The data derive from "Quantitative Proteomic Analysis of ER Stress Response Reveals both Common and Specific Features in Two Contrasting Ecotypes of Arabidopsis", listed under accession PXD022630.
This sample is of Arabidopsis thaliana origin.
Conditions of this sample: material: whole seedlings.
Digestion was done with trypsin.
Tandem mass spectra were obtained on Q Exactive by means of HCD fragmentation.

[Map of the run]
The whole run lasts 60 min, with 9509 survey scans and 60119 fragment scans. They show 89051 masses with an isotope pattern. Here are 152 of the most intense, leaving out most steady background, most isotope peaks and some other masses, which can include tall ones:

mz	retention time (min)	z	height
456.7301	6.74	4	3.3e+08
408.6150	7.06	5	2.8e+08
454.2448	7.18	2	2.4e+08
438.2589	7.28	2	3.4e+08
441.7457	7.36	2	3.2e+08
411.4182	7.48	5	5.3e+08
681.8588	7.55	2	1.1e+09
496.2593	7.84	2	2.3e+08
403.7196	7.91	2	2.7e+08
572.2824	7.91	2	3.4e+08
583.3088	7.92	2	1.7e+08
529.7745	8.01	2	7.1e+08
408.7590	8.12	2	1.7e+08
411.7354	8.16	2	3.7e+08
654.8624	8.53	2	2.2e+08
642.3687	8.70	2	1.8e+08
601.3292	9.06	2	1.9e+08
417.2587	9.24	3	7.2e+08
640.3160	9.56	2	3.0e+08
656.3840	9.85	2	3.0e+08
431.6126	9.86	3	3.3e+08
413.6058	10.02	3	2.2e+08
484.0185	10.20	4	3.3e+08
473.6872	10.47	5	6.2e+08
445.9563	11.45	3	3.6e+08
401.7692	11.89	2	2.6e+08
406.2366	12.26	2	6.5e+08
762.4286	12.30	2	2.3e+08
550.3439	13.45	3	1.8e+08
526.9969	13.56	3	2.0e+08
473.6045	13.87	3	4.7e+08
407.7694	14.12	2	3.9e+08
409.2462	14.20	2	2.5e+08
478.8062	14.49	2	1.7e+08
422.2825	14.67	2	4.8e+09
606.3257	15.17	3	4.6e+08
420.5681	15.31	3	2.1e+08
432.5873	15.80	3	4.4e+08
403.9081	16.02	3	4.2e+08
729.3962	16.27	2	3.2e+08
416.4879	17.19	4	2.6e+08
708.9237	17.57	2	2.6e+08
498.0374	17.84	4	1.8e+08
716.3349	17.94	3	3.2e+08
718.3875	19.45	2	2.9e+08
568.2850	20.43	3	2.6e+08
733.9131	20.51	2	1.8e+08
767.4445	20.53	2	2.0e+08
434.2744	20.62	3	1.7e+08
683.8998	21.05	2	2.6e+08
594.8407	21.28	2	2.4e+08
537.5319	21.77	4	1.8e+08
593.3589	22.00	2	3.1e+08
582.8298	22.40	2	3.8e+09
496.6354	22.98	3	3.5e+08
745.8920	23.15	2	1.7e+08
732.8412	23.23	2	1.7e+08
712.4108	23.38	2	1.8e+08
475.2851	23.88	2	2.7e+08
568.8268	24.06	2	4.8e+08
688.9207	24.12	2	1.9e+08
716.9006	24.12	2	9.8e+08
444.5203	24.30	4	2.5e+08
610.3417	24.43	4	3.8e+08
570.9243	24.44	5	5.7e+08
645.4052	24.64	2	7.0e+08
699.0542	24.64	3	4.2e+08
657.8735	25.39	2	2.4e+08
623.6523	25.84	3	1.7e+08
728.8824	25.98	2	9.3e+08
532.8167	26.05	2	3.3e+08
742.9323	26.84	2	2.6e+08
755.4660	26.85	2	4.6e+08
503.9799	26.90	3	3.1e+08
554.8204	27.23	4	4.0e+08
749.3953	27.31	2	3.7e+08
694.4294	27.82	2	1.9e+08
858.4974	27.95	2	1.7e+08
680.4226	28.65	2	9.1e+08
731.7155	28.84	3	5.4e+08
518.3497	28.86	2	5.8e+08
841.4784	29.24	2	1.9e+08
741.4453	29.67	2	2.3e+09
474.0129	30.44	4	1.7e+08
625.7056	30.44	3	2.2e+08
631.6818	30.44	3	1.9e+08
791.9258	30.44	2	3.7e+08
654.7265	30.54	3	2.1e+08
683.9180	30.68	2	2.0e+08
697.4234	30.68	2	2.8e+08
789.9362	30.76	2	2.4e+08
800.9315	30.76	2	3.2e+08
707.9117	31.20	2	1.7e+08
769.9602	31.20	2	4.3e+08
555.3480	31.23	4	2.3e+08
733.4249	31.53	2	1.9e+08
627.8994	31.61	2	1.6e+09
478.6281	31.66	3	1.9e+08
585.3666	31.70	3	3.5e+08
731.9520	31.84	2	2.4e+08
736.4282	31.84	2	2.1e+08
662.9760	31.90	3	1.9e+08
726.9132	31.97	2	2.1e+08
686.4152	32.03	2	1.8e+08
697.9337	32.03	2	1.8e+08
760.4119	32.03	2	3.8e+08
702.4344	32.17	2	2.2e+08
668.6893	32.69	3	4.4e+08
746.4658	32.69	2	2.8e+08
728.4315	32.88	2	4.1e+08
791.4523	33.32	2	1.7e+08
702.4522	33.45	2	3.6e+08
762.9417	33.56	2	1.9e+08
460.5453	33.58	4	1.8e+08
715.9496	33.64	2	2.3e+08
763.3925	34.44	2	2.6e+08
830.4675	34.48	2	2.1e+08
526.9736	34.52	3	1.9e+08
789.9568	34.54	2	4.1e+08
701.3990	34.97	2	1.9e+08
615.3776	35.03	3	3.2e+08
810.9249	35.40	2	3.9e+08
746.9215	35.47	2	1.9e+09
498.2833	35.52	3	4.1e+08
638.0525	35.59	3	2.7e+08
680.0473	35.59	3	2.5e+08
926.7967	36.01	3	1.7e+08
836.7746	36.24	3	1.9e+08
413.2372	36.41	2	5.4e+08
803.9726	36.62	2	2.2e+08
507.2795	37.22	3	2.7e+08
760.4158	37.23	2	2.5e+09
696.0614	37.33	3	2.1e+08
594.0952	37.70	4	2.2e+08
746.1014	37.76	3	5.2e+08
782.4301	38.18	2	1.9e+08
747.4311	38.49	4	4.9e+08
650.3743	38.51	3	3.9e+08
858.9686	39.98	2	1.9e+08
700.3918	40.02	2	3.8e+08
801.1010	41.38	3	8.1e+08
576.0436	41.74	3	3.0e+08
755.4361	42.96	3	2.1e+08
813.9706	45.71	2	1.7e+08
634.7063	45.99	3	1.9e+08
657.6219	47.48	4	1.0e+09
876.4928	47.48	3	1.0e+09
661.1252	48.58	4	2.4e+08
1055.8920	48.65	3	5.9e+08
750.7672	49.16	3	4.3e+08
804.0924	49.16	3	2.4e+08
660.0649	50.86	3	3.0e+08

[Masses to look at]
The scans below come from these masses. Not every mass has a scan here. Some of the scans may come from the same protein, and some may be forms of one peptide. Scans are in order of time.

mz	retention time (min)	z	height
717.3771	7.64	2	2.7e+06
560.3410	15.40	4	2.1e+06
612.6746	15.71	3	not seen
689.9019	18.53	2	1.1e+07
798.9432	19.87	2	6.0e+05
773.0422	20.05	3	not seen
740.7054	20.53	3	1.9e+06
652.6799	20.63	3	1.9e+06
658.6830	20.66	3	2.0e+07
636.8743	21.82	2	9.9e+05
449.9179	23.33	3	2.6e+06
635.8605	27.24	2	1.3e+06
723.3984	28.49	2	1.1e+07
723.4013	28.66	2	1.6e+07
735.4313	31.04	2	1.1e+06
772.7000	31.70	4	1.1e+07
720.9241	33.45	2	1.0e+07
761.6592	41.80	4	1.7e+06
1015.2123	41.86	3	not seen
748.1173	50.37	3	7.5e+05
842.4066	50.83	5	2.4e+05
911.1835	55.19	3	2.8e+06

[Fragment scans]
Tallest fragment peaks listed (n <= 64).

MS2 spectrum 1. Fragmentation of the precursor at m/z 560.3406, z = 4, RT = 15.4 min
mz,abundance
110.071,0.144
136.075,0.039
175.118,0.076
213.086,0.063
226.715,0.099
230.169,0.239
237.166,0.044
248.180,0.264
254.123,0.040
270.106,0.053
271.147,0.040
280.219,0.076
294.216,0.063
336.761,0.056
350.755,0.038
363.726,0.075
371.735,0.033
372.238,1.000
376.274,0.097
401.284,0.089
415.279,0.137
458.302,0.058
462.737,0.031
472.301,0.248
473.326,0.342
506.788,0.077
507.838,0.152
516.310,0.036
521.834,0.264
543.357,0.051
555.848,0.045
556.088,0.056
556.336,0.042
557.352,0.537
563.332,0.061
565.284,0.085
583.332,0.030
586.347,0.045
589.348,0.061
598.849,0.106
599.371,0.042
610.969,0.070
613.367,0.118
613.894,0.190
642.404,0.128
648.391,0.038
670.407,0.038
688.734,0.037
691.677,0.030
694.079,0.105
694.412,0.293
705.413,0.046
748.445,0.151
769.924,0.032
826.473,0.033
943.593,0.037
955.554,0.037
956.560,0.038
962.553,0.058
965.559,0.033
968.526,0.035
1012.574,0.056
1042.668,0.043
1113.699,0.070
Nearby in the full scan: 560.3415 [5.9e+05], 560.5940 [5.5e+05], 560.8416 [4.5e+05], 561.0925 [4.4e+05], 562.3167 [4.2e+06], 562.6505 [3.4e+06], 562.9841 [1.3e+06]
Ranking: {"(tmt)-IEVK(tmt)NALVNM(ox)YLK(tmt)": "90%"}
Source protein: Pentatricopeptide repeat-containing protein At5g39350 (PCMP-E16, Q9FLZ9)
Fragment matches: immonium Y at 136.075 | whole tag at 230.169 | y1 at 376.274 | b2 at 472.301 | y6^2 at 506.788 | b5^2 at 521.834 | parent-H2O^4 at 555.848 | parent-NH3^4 at 556.088 | parent-NH3^4 M+1 at 556.336 | b6^2 at 557.352 | y7^2 at 563.332 | y8^2 at 598.849 | b7^2 at 613.894 | internal VK(tmt)NA at 642.404 | y6 at 1012.574 | b5 at 1042.668 | b6 at 1113.699

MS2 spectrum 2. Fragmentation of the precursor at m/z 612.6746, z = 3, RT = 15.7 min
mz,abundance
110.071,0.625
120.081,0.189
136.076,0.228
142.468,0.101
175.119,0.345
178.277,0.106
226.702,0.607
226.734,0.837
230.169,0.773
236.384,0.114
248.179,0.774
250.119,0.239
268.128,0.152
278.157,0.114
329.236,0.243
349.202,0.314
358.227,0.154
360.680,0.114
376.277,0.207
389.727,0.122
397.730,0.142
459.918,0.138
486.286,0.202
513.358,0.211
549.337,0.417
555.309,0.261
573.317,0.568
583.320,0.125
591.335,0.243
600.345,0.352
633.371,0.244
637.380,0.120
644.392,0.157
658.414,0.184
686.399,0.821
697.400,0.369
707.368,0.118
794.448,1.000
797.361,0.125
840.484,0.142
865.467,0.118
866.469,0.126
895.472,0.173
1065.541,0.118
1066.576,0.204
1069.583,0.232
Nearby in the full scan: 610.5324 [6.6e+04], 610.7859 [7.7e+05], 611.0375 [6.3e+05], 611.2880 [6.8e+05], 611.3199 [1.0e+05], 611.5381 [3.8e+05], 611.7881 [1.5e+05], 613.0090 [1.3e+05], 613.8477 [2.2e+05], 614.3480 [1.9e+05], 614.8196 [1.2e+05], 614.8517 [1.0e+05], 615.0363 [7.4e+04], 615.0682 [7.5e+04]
Ranking: {"(tmt)-QQSLPSTAPPPQSLR": "99%"}
Source protein: hypothetical protein (At1g22850, A0A178WN24)
Fragment matches: y1 at 175.119 | whole tag at 230.169 | y6^2 at 349.202 | b1 at 358.227 | y7^2 at 397.730 | b2 at 486.286 | b3-H2O at 555.309 | b3 at 573.317 | y5-NH3 at 583.320 | y5 at 600.345 | a4 at 658.414 | b4 at 686.399 | y6 at 697.400 | y7 at 794.448

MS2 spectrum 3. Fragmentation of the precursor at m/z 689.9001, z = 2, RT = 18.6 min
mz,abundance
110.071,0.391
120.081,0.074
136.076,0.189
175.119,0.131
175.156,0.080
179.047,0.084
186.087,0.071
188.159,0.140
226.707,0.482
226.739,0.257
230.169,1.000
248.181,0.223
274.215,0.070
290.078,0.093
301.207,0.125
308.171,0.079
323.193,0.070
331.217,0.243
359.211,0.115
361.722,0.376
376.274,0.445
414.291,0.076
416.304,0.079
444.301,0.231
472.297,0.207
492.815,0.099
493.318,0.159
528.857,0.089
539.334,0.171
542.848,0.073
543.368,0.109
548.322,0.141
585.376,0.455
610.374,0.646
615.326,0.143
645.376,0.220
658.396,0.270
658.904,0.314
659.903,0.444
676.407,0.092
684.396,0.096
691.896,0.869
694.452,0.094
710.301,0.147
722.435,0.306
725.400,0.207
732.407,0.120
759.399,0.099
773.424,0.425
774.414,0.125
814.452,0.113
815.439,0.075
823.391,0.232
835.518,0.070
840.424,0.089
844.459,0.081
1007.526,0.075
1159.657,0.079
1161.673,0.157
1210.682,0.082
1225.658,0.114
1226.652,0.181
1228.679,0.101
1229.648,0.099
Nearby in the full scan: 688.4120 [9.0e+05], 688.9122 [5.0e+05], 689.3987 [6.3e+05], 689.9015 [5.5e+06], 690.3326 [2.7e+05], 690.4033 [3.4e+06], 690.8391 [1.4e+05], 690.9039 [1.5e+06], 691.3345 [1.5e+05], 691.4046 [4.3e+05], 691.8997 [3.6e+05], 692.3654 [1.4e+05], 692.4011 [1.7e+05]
Ranking: unknown

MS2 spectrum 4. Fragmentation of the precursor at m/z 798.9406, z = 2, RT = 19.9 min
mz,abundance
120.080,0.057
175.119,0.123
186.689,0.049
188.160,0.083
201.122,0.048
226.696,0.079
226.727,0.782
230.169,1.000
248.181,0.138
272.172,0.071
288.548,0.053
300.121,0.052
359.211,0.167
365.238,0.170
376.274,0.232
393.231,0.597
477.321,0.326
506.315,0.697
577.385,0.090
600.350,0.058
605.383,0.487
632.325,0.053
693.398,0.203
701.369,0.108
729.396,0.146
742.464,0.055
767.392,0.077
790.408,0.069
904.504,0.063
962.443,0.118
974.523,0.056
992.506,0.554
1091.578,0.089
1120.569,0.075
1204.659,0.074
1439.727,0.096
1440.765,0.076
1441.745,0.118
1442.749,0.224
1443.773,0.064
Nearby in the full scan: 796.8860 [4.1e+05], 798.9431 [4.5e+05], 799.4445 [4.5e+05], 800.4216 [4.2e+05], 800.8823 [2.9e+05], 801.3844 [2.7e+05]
Ranking: {"(tmt)-YIVPSDTDTK(tmt)": "90%"}
Source protein: Serine/threonine protein phosphatase 2A 57 kDa regulatory subunit B' alpha isoform (B'ALPHA, O04375)
Fragment matches: whole tag at 230.169 | internal PSD at 300.121 | a1 at 365.238 | y1 at 376.274 | b1 at 393.231 | y2 at 477.321 | b2 at 506.315 | a3 at 577.385 | b3 at 605.383 | y4 at 693.398 | b6 at 904.504 | y7 at 992.506 | y8 at 1091.578 | b8 at 1120.569 | y9 at 1204.659

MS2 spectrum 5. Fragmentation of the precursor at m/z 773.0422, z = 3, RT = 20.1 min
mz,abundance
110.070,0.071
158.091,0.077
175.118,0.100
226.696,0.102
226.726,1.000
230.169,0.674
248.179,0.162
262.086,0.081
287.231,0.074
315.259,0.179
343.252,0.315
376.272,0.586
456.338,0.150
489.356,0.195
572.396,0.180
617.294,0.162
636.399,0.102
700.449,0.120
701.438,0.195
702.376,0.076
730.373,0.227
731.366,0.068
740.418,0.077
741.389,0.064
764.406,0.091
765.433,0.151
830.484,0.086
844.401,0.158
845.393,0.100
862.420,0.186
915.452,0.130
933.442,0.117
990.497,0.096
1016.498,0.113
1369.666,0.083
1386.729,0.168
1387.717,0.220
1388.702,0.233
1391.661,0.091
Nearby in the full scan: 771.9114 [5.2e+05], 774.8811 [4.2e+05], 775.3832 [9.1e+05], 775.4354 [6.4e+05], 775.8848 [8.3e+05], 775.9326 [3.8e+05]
Ranking: unknown

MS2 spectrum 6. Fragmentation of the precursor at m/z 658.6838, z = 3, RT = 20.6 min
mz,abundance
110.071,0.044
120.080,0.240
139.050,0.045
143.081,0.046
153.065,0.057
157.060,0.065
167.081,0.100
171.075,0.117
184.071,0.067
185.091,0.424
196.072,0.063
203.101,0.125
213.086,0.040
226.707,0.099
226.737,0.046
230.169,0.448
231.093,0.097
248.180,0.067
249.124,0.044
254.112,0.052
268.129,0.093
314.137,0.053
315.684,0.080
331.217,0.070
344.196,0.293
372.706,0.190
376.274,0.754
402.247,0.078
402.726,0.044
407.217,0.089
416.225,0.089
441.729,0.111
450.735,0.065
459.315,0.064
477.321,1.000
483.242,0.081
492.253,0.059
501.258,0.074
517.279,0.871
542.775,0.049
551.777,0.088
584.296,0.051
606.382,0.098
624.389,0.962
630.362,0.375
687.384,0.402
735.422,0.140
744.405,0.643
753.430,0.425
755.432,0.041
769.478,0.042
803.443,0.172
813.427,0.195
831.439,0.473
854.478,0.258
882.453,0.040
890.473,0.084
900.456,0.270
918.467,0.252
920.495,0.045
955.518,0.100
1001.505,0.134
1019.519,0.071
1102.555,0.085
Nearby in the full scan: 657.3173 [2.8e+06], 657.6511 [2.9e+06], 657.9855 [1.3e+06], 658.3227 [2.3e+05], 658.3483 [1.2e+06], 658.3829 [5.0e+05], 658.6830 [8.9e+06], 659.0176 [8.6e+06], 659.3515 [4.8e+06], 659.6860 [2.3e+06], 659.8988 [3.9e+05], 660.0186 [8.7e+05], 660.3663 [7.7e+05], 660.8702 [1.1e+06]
Ranking: {"(tmt)-TADLGGSSTTTEFTK(tmt)": "99%"}
Source protein: Isocitrate dehydrogenase [NAD] catalytic subunit 5, mitochondrial (IDH5, Q945K7)
Fragment matches: immonium F at 120.080 | internal TT-H2O at 185.091 | internal TT at 203.101 | internal TE-H2O at 213.086 | whole tag at 230.169 | internal TE at 231.093 | internal FT at 249.124 | b1 at 331.217 | y1 at 376.274 | y2-H2O at 459.315 | y2 at 477.321 | b3 at 517.279 | y3-H2O at 606.382 | y3 at 624.389 | b4 at 630.362 | b5 at 687.384 | y4-H2O at 735.422 | b6 at 744.405 | y4 at 753.430 | a7 at 803.443 | b7-H2O at 813.427 | b7 at 831.439 | y5 at 854.478 | a8 at 890.473 | b8-H2O at 900.456 | b8 at 918.467 | y6 at 955.518 | b9-H2O at 1001.505 | b9 at 1019.519 | b10-H2O at 1102.555

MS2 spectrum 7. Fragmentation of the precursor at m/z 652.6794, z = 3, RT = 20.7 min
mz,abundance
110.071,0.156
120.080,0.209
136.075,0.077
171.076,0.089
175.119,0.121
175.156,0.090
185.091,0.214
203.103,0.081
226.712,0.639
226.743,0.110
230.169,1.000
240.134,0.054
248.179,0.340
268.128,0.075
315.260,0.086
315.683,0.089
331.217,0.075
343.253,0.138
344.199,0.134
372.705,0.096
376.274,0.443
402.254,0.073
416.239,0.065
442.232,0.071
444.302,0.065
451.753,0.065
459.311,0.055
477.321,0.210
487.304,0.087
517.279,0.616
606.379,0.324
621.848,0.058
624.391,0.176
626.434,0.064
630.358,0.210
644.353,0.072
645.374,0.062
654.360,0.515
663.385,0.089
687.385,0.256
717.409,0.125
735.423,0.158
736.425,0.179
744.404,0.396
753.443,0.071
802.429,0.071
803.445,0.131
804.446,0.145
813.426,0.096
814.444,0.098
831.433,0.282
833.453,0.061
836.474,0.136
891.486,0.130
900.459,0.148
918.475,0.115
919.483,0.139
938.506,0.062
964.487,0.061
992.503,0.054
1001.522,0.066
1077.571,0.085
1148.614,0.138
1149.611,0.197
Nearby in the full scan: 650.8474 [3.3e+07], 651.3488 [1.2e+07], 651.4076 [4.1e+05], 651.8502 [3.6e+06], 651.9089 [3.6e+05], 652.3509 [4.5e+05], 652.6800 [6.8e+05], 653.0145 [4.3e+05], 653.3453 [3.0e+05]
Ranking: no peptide assigned

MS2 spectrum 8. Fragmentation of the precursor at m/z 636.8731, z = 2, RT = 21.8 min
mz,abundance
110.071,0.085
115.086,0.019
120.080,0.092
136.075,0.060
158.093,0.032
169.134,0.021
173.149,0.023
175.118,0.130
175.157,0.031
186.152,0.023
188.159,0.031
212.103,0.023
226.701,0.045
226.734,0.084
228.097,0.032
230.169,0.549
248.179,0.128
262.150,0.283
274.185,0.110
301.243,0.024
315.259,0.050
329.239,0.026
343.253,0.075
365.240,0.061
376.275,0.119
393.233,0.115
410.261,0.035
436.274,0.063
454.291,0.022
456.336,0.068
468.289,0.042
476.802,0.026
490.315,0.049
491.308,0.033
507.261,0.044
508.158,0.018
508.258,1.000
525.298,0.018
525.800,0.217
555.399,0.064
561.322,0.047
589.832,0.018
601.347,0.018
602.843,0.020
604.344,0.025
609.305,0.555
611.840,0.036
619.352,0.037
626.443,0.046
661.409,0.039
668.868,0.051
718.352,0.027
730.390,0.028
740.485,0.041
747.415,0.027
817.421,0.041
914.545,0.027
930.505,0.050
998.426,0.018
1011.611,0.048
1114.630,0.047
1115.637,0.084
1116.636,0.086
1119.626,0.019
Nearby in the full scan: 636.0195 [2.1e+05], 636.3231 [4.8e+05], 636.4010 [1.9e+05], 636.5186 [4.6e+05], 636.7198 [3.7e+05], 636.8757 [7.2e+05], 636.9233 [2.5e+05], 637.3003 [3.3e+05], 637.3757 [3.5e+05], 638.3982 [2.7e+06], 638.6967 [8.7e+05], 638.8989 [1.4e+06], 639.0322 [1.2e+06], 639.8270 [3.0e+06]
Ranking: {"(tmt)-LLVANVGDSR": "50%", "(tmt)-LIVANVGDSR": "50%"}
I/L variants: identical fragment masses.
Source protein: Probable protein phosphatase 2C 59 (WIN2, Q8RXV3) (or a close relative)
Fragment matches, taking the likeliest candidate: y1-NH3 at 158.093 | y1 at 175.118 | whole tag at 230.169 | y2 at 262.150 | a1 at 315.259 | b1 at 343.253 | b2 at 456.336 | b3 at 555.399 | b4 at 626.443 | y7 at 718.352 | b5 at 740.485 | y8 at 817.421 | y9 at 930.505 | b8 at 1011.611

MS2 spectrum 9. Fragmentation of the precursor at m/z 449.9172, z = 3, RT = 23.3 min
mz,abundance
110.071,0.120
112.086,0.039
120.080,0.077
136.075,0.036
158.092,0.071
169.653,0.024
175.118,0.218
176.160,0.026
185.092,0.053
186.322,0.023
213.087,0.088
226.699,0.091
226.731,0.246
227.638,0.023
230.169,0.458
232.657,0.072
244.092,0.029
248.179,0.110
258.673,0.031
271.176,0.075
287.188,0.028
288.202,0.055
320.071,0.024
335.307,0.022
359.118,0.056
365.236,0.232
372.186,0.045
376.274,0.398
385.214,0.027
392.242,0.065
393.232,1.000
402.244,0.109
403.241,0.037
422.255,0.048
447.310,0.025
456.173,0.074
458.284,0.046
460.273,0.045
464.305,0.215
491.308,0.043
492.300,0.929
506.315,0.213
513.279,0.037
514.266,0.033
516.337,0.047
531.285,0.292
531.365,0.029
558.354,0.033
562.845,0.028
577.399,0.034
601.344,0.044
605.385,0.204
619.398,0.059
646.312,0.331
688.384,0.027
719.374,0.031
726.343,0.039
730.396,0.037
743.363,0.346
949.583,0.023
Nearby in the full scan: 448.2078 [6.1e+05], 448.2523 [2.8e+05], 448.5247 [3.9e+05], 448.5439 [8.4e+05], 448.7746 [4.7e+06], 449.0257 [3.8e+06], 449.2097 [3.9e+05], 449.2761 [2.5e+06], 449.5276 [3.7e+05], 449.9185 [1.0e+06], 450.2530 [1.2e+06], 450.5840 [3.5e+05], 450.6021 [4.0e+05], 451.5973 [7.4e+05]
Ranking: {"(tmt)-YVLPDENLR": "99%"}
Source protein: Acetylornithine deacetylase (At4g17830, Q9C5C4)
Fragment matches: immonium R-NH3 at 112.086 | immonium Y at 136.075 | y1-NH3 at 158.092 | y1 at 175.118 | internal PD-CO at 185.092 | internal PD at 213.087 | whole tag at 230.169 | internal EN at 244.092 | y2-NH3 at 271.176 | y2 at 288.202 | internal DEN at 359.118 | a1 at 365.236 | y6^2 at 372.186 | y3-NH3 at 385.214 | b1 at 393.232 | y3 at 402.244 | y3 M+1 at 403.241 | internal PDEN at 456.173 | a2 at 464.305 | b2 at 492.300 | y4-H2O at 513.279 | y4 at 531.285 | b3 at 605.385 | y5 at 646.312 | y6-NH3 at 726.343 | y6 at 743.363

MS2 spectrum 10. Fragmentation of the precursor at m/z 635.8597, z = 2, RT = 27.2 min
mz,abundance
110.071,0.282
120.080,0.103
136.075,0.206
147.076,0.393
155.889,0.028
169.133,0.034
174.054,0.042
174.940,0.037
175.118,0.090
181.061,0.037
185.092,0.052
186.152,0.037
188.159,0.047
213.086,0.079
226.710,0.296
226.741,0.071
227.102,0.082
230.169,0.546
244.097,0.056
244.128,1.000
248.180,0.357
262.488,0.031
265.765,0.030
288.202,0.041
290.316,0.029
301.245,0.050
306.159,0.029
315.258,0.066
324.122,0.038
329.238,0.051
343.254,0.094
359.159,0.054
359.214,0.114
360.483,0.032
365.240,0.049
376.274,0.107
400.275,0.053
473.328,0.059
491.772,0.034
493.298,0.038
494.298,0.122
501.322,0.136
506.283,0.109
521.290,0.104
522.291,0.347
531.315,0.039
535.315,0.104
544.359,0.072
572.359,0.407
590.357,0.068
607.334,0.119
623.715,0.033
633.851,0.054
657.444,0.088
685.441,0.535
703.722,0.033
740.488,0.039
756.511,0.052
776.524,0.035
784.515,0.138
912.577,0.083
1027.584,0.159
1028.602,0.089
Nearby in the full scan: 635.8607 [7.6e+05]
Ranking: {"(tmt)-LGTALVQDPQ": "99%"}
Source protein: Ankyrin repeat domain-containing protein 2A (AKR2A, Q9SAR5)
Fragment matches: y1 at 147.076 | internal DP-CO at 185.092 | internal DP at 213.086 | y2-NH3 at 227.102 | whole tag at 230.169 | internal QD at 244.097 | y2 at 244.128 | a1 at 315.258 | b1 at 343.254 | y3 at 359.159 | b2 at 400.275 | a3 at 473.328 | b3 at 501.322 | a4 at 544.359 | b4 at 572.359 | a5 at 657.444 | b5 at 685.441 | a6 at 756.511 | b6 at 784.515 | b7 at 912.577 | b8 at 1027.584 | b8 M+1 at 1028.602

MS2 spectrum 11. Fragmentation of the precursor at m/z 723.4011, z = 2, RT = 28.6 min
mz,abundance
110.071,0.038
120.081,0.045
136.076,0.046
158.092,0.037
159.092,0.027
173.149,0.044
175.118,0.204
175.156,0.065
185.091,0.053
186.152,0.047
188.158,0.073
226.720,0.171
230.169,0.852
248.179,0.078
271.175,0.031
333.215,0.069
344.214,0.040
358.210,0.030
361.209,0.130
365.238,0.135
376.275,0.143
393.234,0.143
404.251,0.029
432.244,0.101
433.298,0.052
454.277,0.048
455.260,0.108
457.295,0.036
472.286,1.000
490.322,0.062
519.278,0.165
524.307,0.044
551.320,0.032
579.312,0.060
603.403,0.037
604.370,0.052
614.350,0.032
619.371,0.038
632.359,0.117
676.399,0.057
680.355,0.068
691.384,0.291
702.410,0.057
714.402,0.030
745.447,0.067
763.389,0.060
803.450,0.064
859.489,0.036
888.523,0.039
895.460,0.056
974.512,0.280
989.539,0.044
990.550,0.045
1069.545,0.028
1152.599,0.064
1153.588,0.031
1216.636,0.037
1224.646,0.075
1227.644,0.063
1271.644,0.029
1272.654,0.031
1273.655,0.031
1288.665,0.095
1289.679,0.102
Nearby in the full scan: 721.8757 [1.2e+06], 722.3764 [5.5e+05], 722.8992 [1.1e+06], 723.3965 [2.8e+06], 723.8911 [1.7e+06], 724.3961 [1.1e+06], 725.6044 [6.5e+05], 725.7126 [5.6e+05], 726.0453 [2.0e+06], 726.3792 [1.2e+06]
Ranking: {"(tmt)-MASILNDPSIR": "99%"}
Source protein: Ankyrin repeat domain-containing protein 2A (AKR2A, Q9SAR5)
Fragment matches: y1-NH3 at 158.092 | y1 at 175.118 | internal PS at 185.091 | whole tag at 230.169 | y2-NH3 at 271.175 | a1 at 333.215 | y3-NH3 at 358.210 | b1 at 361.209 | a2 at 404.251 | b2 at 432.244 | y4-H2O at 454.277 | y4-NH3 at 455.260 | y4 at 472.286 | b3 at 519.278 | a4 at 604.370 | b4-H2O at 614.350 | b4 at 632.359 | parent-H2O^2 at 714.402 | b5 at 745.447 | b6 at 859.489 | b7 at 974.512

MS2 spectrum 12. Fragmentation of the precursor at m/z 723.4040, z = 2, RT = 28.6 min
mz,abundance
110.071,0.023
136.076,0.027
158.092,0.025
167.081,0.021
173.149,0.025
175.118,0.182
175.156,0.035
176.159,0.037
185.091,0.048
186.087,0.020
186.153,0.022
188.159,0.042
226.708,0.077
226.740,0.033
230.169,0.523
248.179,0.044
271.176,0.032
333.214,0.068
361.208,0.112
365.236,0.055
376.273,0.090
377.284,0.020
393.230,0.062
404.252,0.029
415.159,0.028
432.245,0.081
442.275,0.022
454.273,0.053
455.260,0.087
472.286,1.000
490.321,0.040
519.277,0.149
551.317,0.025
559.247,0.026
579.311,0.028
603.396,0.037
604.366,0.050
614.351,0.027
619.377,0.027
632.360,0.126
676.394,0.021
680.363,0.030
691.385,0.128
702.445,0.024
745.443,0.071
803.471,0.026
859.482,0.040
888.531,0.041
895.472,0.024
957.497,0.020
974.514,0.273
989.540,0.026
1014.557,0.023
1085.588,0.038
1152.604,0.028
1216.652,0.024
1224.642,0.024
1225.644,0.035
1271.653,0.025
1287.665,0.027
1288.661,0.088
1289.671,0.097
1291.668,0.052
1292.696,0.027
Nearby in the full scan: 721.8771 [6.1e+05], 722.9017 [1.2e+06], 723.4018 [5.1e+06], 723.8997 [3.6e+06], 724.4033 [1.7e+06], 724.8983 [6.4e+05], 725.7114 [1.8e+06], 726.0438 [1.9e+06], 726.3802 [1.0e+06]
Same precursor as scan 11 and at about the same time. Shared peaks include scan 11's b2, b3, b4, b5, b6, b7, y1 and y4.
Ranking: {"(tmt)-MASILNDPSIR": "90%"}
Source protein: Ankyrin repeat domain-containing protein 2A (AKR2A, Q9SAR5)
Fragment matches: y1-NH3 at 158.092 | internal PS-H2O at 167.081 | y1 at 175.118 | internal PS at 185.091 | whole tag at 230.169 | y2-NH3 at 271.176 | a1 at 333.214 | b1 at 361.208 | a2 at 404.252 | b2 at 432.245 | y4-H2O at 454.273 | y4-NH3 at 455.260 | y4 at 472.286 | b3 at 519.277 | a4 at 604.366 | b4-H2O at 614.351 | b4 at 632.360 | b5 at 745.443 | b6 at 859.482 | b7 at 974.514 | y9 at 1014.557 | y10 at 1085.588

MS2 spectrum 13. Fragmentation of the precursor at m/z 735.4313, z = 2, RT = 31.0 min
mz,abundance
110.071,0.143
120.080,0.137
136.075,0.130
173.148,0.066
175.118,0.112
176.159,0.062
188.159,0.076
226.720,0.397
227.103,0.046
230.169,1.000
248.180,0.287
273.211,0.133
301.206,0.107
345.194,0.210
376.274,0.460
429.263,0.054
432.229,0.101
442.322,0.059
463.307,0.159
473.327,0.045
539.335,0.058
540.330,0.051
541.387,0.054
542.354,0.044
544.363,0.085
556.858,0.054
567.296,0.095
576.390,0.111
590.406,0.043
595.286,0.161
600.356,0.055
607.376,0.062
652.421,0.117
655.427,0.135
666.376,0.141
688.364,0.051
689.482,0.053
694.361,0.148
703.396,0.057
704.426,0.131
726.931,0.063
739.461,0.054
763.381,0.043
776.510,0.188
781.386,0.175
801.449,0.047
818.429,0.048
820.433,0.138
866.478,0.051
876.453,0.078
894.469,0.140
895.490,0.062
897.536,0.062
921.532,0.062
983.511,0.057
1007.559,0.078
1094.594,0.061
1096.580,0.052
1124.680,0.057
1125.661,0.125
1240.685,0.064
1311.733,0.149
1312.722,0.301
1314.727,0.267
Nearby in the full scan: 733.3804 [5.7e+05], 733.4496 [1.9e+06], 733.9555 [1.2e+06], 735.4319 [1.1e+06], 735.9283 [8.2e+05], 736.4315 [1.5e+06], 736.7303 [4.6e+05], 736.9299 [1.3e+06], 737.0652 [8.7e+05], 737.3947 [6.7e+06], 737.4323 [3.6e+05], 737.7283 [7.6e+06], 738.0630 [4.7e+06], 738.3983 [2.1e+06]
Ranking: {"(tmt)-DSYVSLLSK(tmt)": "99%"}
Source protein: Acetylornithine deacetylase (At4g17830, Q9C5C4)
Fragment matches: immonium Y at 136.075 | whole tag at 230.169 | b1 at 345.194 | y1 at 376.274 | b2 at 432.229 | y2 at 463.307 | a3 at 567.296 | y3 at 576.390 | b3 at 595.286 | y4 at 689.482 | b4 at 694.361 | parent-NH3^2 at 726.931 | b5-H2O at 763.381 | y5 at 776.510 | b5 at 781.386 | a6 at 866.478 | b6-H2O at 876.453 | b6 at 894.469 | b7 at 1007.559 | b8 at 1094.594 | y8 at 1125.661
Probable second peptide in the scan: (tmt)-AEGIMSLYK(tmt), 2+, precursor 735.42. Ions: y2 at 539.335 | b4 at 600.356 | y3 at 652.421 | y4 at 739.461 | b6 at 818.429

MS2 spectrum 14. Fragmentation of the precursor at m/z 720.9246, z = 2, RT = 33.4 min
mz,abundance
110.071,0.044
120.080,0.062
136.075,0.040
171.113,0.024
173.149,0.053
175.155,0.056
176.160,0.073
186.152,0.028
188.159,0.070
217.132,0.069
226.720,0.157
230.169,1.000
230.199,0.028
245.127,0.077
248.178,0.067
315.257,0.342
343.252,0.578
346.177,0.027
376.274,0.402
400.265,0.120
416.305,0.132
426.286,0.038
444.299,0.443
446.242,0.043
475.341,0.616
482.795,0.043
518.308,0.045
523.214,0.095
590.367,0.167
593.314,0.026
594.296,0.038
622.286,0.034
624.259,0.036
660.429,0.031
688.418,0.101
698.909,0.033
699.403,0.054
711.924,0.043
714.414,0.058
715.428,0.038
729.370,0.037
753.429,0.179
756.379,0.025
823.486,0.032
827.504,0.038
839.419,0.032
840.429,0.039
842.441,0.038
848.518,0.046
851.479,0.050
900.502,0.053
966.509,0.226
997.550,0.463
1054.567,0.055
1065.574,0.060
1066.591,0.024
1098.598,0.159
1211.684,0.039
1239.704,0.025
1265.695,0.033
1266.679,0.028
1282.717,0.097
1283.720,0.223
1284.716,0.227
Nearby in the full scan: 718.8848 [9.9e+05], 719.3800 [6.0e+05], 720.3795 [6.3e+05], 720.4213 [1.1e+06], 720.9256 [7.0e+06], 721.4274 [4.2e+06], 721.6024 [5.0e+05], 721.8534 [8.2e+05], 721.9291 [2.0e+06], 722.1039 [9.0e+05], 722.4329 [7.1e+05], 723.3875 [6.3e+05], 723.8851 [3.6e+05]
Ranking: {"(tmt)-LTPFYDVK(tmt)": "99%"}
Source protein: Acetylornithine deacetylase (At4g17830, Q9C5C4)
Fragment matches: immonium F at 120.080 | immonium Y at 136.075 | internal PF-CO at 217.132 | whole tag at 230.169 | internal PF at 245.127 | a1 at 315.257 | b1 at 343.252 | internal TPF at 346.177 | y1 at 376.274 | a2 at 416.305 | b2-H2O at 426.286 | b2 at 444.299 | y2 at 475.341 | internal PFYD at 523.214 | y3 at 590.367 | internal PFYDV at 622.286 | a4 at 660.429 | b4 at 688.418 | parent-H2O^2 at 711.924 | y4 at 753.429 | a5 at 823.486 | b5 at 851.479 | y5 at 900.502 | b6 at 966.509 | y6 at 997.550 | b7 at 1065.574 | b7 M+1 at 1066.591 | y7 at 1098.598

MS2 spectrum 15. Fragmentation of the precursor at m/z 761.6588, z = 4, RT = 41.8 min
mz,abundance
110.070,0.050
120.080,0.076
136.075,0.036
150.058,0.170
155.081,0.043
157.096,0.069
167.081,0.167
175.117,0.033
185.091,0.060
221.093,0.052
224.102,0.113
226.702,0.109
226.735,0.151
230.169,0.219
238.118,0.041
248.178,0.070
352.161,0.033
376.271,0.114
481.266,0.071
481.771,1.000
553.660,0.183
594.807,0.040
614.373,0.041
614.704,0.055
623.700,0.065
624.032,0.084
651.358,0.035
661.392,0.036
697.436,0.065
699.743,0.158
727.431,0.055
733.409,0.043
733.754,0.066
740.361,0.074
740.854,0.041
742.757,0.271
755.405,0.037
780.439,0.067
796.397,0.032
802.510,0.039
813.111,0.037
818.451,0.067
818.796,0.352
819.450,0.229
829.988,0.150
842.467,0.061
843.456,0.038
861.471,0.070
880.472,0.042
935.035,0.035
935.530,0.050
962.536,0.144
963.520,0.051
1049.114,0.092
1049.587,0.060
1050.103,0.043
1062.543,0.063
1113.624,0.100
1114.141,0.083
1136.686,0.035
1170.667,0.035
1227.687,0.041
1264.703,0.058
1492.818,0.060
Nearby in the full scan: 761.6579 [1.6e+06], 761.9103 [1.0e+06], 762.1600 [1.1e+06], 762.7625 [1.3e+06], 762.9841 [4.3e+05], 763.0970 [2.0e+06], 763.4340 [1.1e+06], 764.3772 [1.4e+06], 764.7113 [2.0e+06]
Ranking: {"(tmt)-MK(tmt)EDPELK(tmt)PILDEIDAGGPSAM": "99%"}
Source protein: Ankyrin repeat domain-containing protein 2A (AKR2A, Q9SAR5)
Fragment matches: y1 at 150.058 | internal GP at 155.081 | internal PS-CO at 157.096 | internal PS-H2O at 167.081 | internal PS at 185.091 | y2 at 221.093 | whole tag at 230.169 | b4^2 at 481.771 | b8^3 at 553.660 | b6^2 at 594.807 | b10^3 at 623.700 | b10^3 M+1 at 624.032 | b7^2 at 651.358 | b11^3 at 661.392 | internal PELK(tmt) at 697.436 | b12^3 at 699.743 | b13^3 at 742.757 | b14^3 at 780.439 | b15^3 at 818.796 | b8^2 at 829.988 | b16^3 at 842.467 | b17^3 at 861.471 | b18^3 at 880.472 | b10^2 at 935.035 | b10^2 M+1 at 935.530 | b4 at 962.536 | b12^2 at 1049.114 | b13^2 at 1113.624 | b13^2 M+1 at 1114.141 | b15^2 at 1227.687

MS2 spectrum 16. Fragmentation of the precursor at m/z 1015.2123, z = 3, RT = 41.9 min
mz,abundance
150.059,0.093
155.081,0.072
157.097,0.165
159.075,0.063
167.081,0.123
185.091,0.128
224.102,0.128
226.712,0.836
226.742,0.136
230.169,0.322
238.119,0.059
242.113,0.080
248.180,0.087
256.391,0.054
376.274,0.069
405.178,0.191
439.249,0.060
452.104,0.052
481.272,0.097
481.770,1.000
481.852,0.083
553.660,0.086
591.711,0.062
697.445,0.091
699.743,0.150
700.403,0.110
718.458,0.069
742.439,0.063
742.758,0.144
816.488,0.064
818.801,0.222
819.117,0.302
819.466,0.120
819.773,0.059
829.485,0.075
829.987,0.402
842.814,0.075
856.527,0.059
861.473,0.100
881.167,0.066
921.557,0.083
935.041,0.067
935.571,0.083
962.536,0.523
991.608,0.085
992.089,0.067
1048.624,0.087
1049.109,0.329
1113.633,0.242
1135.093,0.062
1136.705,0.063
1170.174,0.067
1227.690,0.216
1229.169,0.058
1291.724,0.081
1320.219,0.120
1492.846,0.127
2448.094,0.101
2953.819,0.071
Same neutral mass as scan 15, at another charge and at about the same time. The peaks in common include scan 15's b4, b4^2, b8^2, b12^2, b13^2, b15^2 and y1.
Ranking: {"(tmt)-MK(tmt)EDPELK(tmt)PILDEIDAGGPSAM": "99%"}
Source protein: Ankyrin repeat domain-containing protein 2A (AKR2A, Q9SAR5)
Fragment matches: y1 at 150.059 | internal GP at 155.081 | internal PS-CO at 157.097 | internal SA at 159.075 | internal PS-H2O at 167.081 | internal PS at 185.091 | internal GPS-H2O at 224.102 | whole tag at 230.169 | internal GPS at 242.113 | y4 at 405.178 | internal PILD at 439.249 | b4^2 at 481.770 | internal PELK(tmt) at 697.445 | b2 at 718.458 | b8^2 at 829.987 | b4 at 962.536 | b11^2 at 991.608 | b12^2 at 1049.109 | b13^2 at 1113.633 | b14^2 at 1170.174 | b15^2 at 1227.690 | b17^2 at 1291.724 | b18^2 at 1320.219

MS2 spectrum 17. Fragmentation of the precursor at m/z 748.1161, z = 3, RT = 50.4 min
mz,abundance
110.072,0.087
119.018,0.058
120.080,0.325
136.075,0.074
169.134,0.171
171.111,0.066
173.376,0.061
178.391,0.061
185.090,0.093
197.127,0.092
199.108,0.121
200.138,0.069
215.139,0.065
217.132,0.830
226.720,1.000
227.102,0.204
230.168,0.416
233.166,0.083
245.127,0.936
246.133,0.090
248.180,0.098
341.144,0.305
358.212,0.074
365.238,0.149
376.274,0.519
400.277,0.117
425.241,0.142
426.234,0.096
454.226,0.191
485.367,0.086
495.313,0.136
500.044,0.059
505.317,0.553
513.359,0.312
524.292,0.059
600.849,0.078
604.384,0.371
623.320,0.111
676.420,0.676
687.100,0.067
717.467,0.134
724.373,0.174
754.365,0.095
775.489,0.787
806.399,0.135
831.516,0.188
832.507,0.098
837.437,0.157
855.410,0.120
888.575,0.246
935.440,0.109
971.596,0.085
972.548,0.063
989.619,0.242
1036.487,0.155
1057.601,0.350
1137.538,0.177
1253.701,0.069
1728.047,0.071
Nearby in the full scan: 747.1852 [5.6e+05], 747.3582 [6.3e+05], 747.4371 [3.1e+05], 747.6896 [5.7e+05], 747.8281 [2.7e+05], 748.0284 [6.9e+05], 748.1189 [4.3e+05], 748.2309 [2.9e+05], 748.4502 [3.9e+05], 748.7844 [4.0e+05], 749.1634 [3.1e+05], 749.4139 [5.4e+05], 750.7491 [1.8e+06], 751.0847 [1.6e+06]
Ranking: {"(tmt)-GILYVITPVPENLVEK(tmt)": "99%"}
Source protein: Polynucleotide 5'-hydroxyl-kinase NOL9 (At5g11010, Q8VYP6)
Fragment matches: immonium Y at 136.075 | whole tag at 230.168 | internal PEN at 341.144 | y1 at 376.274 | b2 at 400.277 | internal PENL at 454.226 | a3 at 485.367 | y2 at 505.317 | b3 at 513.359 | y3 at 604.384 | b4 at 676.420 | y4 at 717.467 | b5 at 775.489 | y5 at 831.516 | y5 M+1 at 832.507 | b6 at 888.575 | b7 at 989.619 | y7 at 1057.601

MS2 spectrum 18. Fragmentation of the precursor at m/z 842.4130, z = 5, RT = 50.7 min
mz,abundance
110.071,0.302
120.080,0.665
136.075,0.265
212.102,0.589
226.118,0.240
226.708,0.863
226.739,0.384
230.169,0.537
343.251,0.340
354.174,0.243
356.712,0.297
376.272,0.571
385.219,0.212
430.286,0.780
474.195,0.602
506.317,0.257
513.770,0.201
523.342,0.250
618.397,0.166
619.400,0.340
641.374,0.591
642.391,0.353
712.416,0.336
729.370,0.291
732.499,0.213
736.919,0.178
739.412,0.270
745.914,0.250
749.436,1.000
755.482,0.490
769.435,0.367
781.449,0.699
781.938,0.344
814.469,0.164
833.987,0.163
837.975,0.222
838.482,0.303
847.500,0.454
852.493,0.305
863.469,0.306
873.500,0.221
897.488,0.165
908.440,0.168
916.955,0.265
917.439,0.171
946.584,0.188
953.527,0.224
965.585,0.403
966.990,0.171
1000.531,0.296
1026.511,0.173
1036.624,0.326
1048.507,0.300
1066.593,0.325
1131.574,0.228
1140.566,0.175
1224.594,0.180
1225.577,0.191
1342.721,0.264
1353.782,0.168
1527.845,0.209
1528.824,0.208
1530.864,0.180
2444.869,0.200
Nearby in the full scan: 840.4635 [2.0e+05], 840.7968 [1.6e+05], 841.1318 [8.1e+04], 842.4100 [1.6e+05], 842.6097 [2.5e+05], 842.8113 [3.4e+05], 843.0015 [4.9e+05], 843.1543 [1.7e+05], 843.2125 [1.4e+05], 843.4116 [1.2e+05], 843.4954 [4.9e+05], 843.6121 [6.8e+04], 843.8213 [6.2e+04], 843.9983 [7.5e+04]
Ranking: {"(tmt)-SIPNAGQEGGFPNFDPQQYVNTMQQVMHNPEFK(tmt)": "90%"}
Source protein: Ankyrin repeat domain-containing protein 2A (AKR2A, Q9SAR5)
Fragment matches: immonium H at 110.071 | immonium F at 120.080 | immonium Y at 136.075 | whole tag at 230.169 | internal PQQ at 354.174 | y1 at 376.272 | b2 at 430.286 | internal PNFD at 474.195 | y2-NH3 at 506.317 | y2 at 523.342 | b4 at 641.374 | b5 at 712.416 | y4 at 749.436 | b6 at 769.435 | y5 at 863.469 | b7 at 897.488 | y13-NH3^2 at 908.440 | y13^2 at 916.955 | y6 at 1000.531 | b8 at 1026.511 | y7 at 1131.574 | b10 at 1140.566 | y18^2 at 1224.594
Probable second peptide in the scan: (tmt)-LEGIIPALETSHALAYLEK(tmt), 3+, precursor 842.82. Ions: y3 at 618.397 | b4 at 642.391 | b5 at 755.482 | y4 at 781.449 | y5 at 852.493 | y6 at 965.585 | y7 at 1036.624 | b11 at 1353.782

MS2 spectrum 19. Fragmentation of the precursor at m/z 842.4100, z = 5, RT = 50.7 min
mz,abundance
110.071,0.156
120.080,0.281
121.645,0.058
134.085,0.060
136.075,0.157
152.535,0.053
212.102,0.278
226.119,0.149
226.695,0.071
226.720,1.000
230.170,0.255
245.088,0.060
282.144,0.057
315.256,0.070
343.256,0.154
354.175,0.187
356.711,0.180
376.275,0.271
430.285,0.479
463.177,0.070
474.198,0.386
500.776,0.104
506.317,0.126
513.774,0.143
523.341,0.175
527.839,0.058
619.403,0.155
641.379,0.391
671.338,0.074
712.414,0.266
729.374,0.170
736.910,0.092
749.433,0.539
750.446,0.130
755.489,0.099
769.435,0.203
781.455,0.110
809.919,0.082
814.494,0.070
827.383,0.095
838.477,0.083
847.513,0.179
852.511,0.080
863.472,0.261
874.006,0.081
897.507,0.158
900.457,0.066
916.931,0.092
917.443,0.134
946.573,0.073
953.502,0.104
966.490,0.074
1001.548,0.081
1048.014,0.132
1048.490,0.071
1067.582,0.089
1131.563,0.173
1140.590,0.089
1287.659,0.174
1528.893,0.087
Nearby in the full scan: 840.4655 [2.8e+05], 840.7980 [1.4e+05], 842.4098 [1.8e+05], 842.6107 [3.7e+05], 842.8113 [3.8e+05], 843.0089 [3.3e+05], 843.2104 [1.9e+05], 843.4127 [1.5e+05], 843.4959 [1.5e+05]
Same precursor as scan 18 and at about the same time. Shared peaks include scan 18's b6, b7, b10, y1, y2, y4, y5 and y7.
Ranking: {"(tmt)-SIPNAGQEGGFPNFDPQQYVNTMQQVMHNPEFK(tmt)": "99%"}
Source protein: Ankyrin repeat domain-containing protein 2A (AKR2A, Q9SAR5)
Fragment matches: immonium H at 110.071 | immonium F at 120.080 | immonium Y at 136.075 | internal PN at 212.102 | internal PQ at 226.119 | whole tag at 230.170 | internal PQQ at 354.175 | y1 at 376.275 | b2 at 430.285 | internal PNFD at 474.198 | y6^2 at 500.776 | y2-NH3 at 506.317 | y2 at 523.341 | b4 at 641.379 | y9-NH3^2 at 671.338 | b5 at 712.414 | y4 at 749.433 | y4 M+1 at 750.446 | b6 at 769.435 | y5 at 863.472 | b7 at 897.507 | y13^2 at 916.931 | y13^2 M+1 at 917.443 | y14^2 at 966.490 | y15^2 at 1048.014 | y7 at 1131.563 | b10 at 1140.590 | b11 at 1287.659
Probable second peptide in the scan: (tmt)-LYIIDVFSEK(tmt), 2+, precursor 843.00. Ions: b3 at 619.403 | y5 at 838.477 | b5 at 847.513 | b6 at 946.573 | y6 at 953.502

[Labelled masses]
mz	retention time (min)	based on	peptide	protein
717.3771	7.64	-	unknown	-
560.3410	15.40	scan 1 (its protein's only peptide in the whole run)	(tmt)-IEVK(tmt)NALVNM(ox)YLK(tmt)	PCMP-E16 (rests on one peptide)
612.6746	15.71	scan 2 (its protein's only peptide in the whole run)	(tmt)-QQSLPSTAPPPQSLR	hypothetical protein (A0A178WN24) (rests on one peptide)
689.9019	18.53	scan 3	unknown	-
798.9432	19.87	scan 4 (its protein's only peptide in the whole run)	(tmt)-YIVPSDTDTK(tmt)	B'ALPHA (rests on one peptide)
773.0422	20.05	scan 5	unknown	-
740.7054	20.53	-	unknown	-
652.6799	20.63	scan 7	unknown	-
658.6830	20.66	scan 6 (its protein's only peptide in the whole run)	(tmt)-TADLGGSSTTTEFTK(tmt)	IDH5 (rests on one peptide)
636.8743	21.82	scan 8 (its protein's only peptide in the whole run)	(tmt)-LLVANVGDSR (I or L uncertain)	WIN2 (or a close relative) (rests on one peptide)
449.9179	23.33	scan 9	(tmt)-YVLPDENLR	At4g17830
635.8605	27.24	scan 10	(tmt)-LGTALVQDPQ	AKR2A
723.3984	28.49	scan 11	(tmt)-MASILNDPSIR	AKR2A
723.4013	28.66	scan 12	(tmt)-MASILNDPSIR	AKR2A
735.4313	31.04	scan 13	(tmt)-DSYVSLLSK(tmt)	At4g17830
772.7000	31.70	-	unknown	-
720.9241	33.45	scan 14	(tmt)-LTPFYDVK(tmt)	At4g17830
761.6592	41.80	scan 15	(tmt)-MK(tmt)EDPELK(tmt)PILDEIDAGGPSAM	AKR2A
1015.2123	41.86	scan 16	(tmt)-MK(tmt)EDPELK(tmt)PILDEIDAGGPSAM	AKR2A
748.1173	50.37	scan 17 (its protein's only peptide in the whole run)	(tmt)-GILYVITPVPENLVEK(tmt)	At5g11010 (rests on one peptide)
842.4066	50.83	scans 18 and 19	(tmt)-SIPNAGQEGGFPNFDPQQYVNTMQQVMHNPEFK(tmt)	AKR2A
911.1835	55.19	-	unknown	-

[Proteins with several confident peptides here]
- Scans 9, 13 and 14: 3 peptides of Acetylornithine deacetylase (At4g17830, Q9C5C4). These scans cover residues 18-26, 297-304 and 333-341 of its 440 residues.
- Scans 10, 11, 12, 15, 16, 18 and 19: 4 peptides of Ankyrin repeat domain-containing protein 2A (AKR2A, Q9SAR5). These scans cover residues 52-62, 84-116, 122-131 and 155-176 of its 342 residues.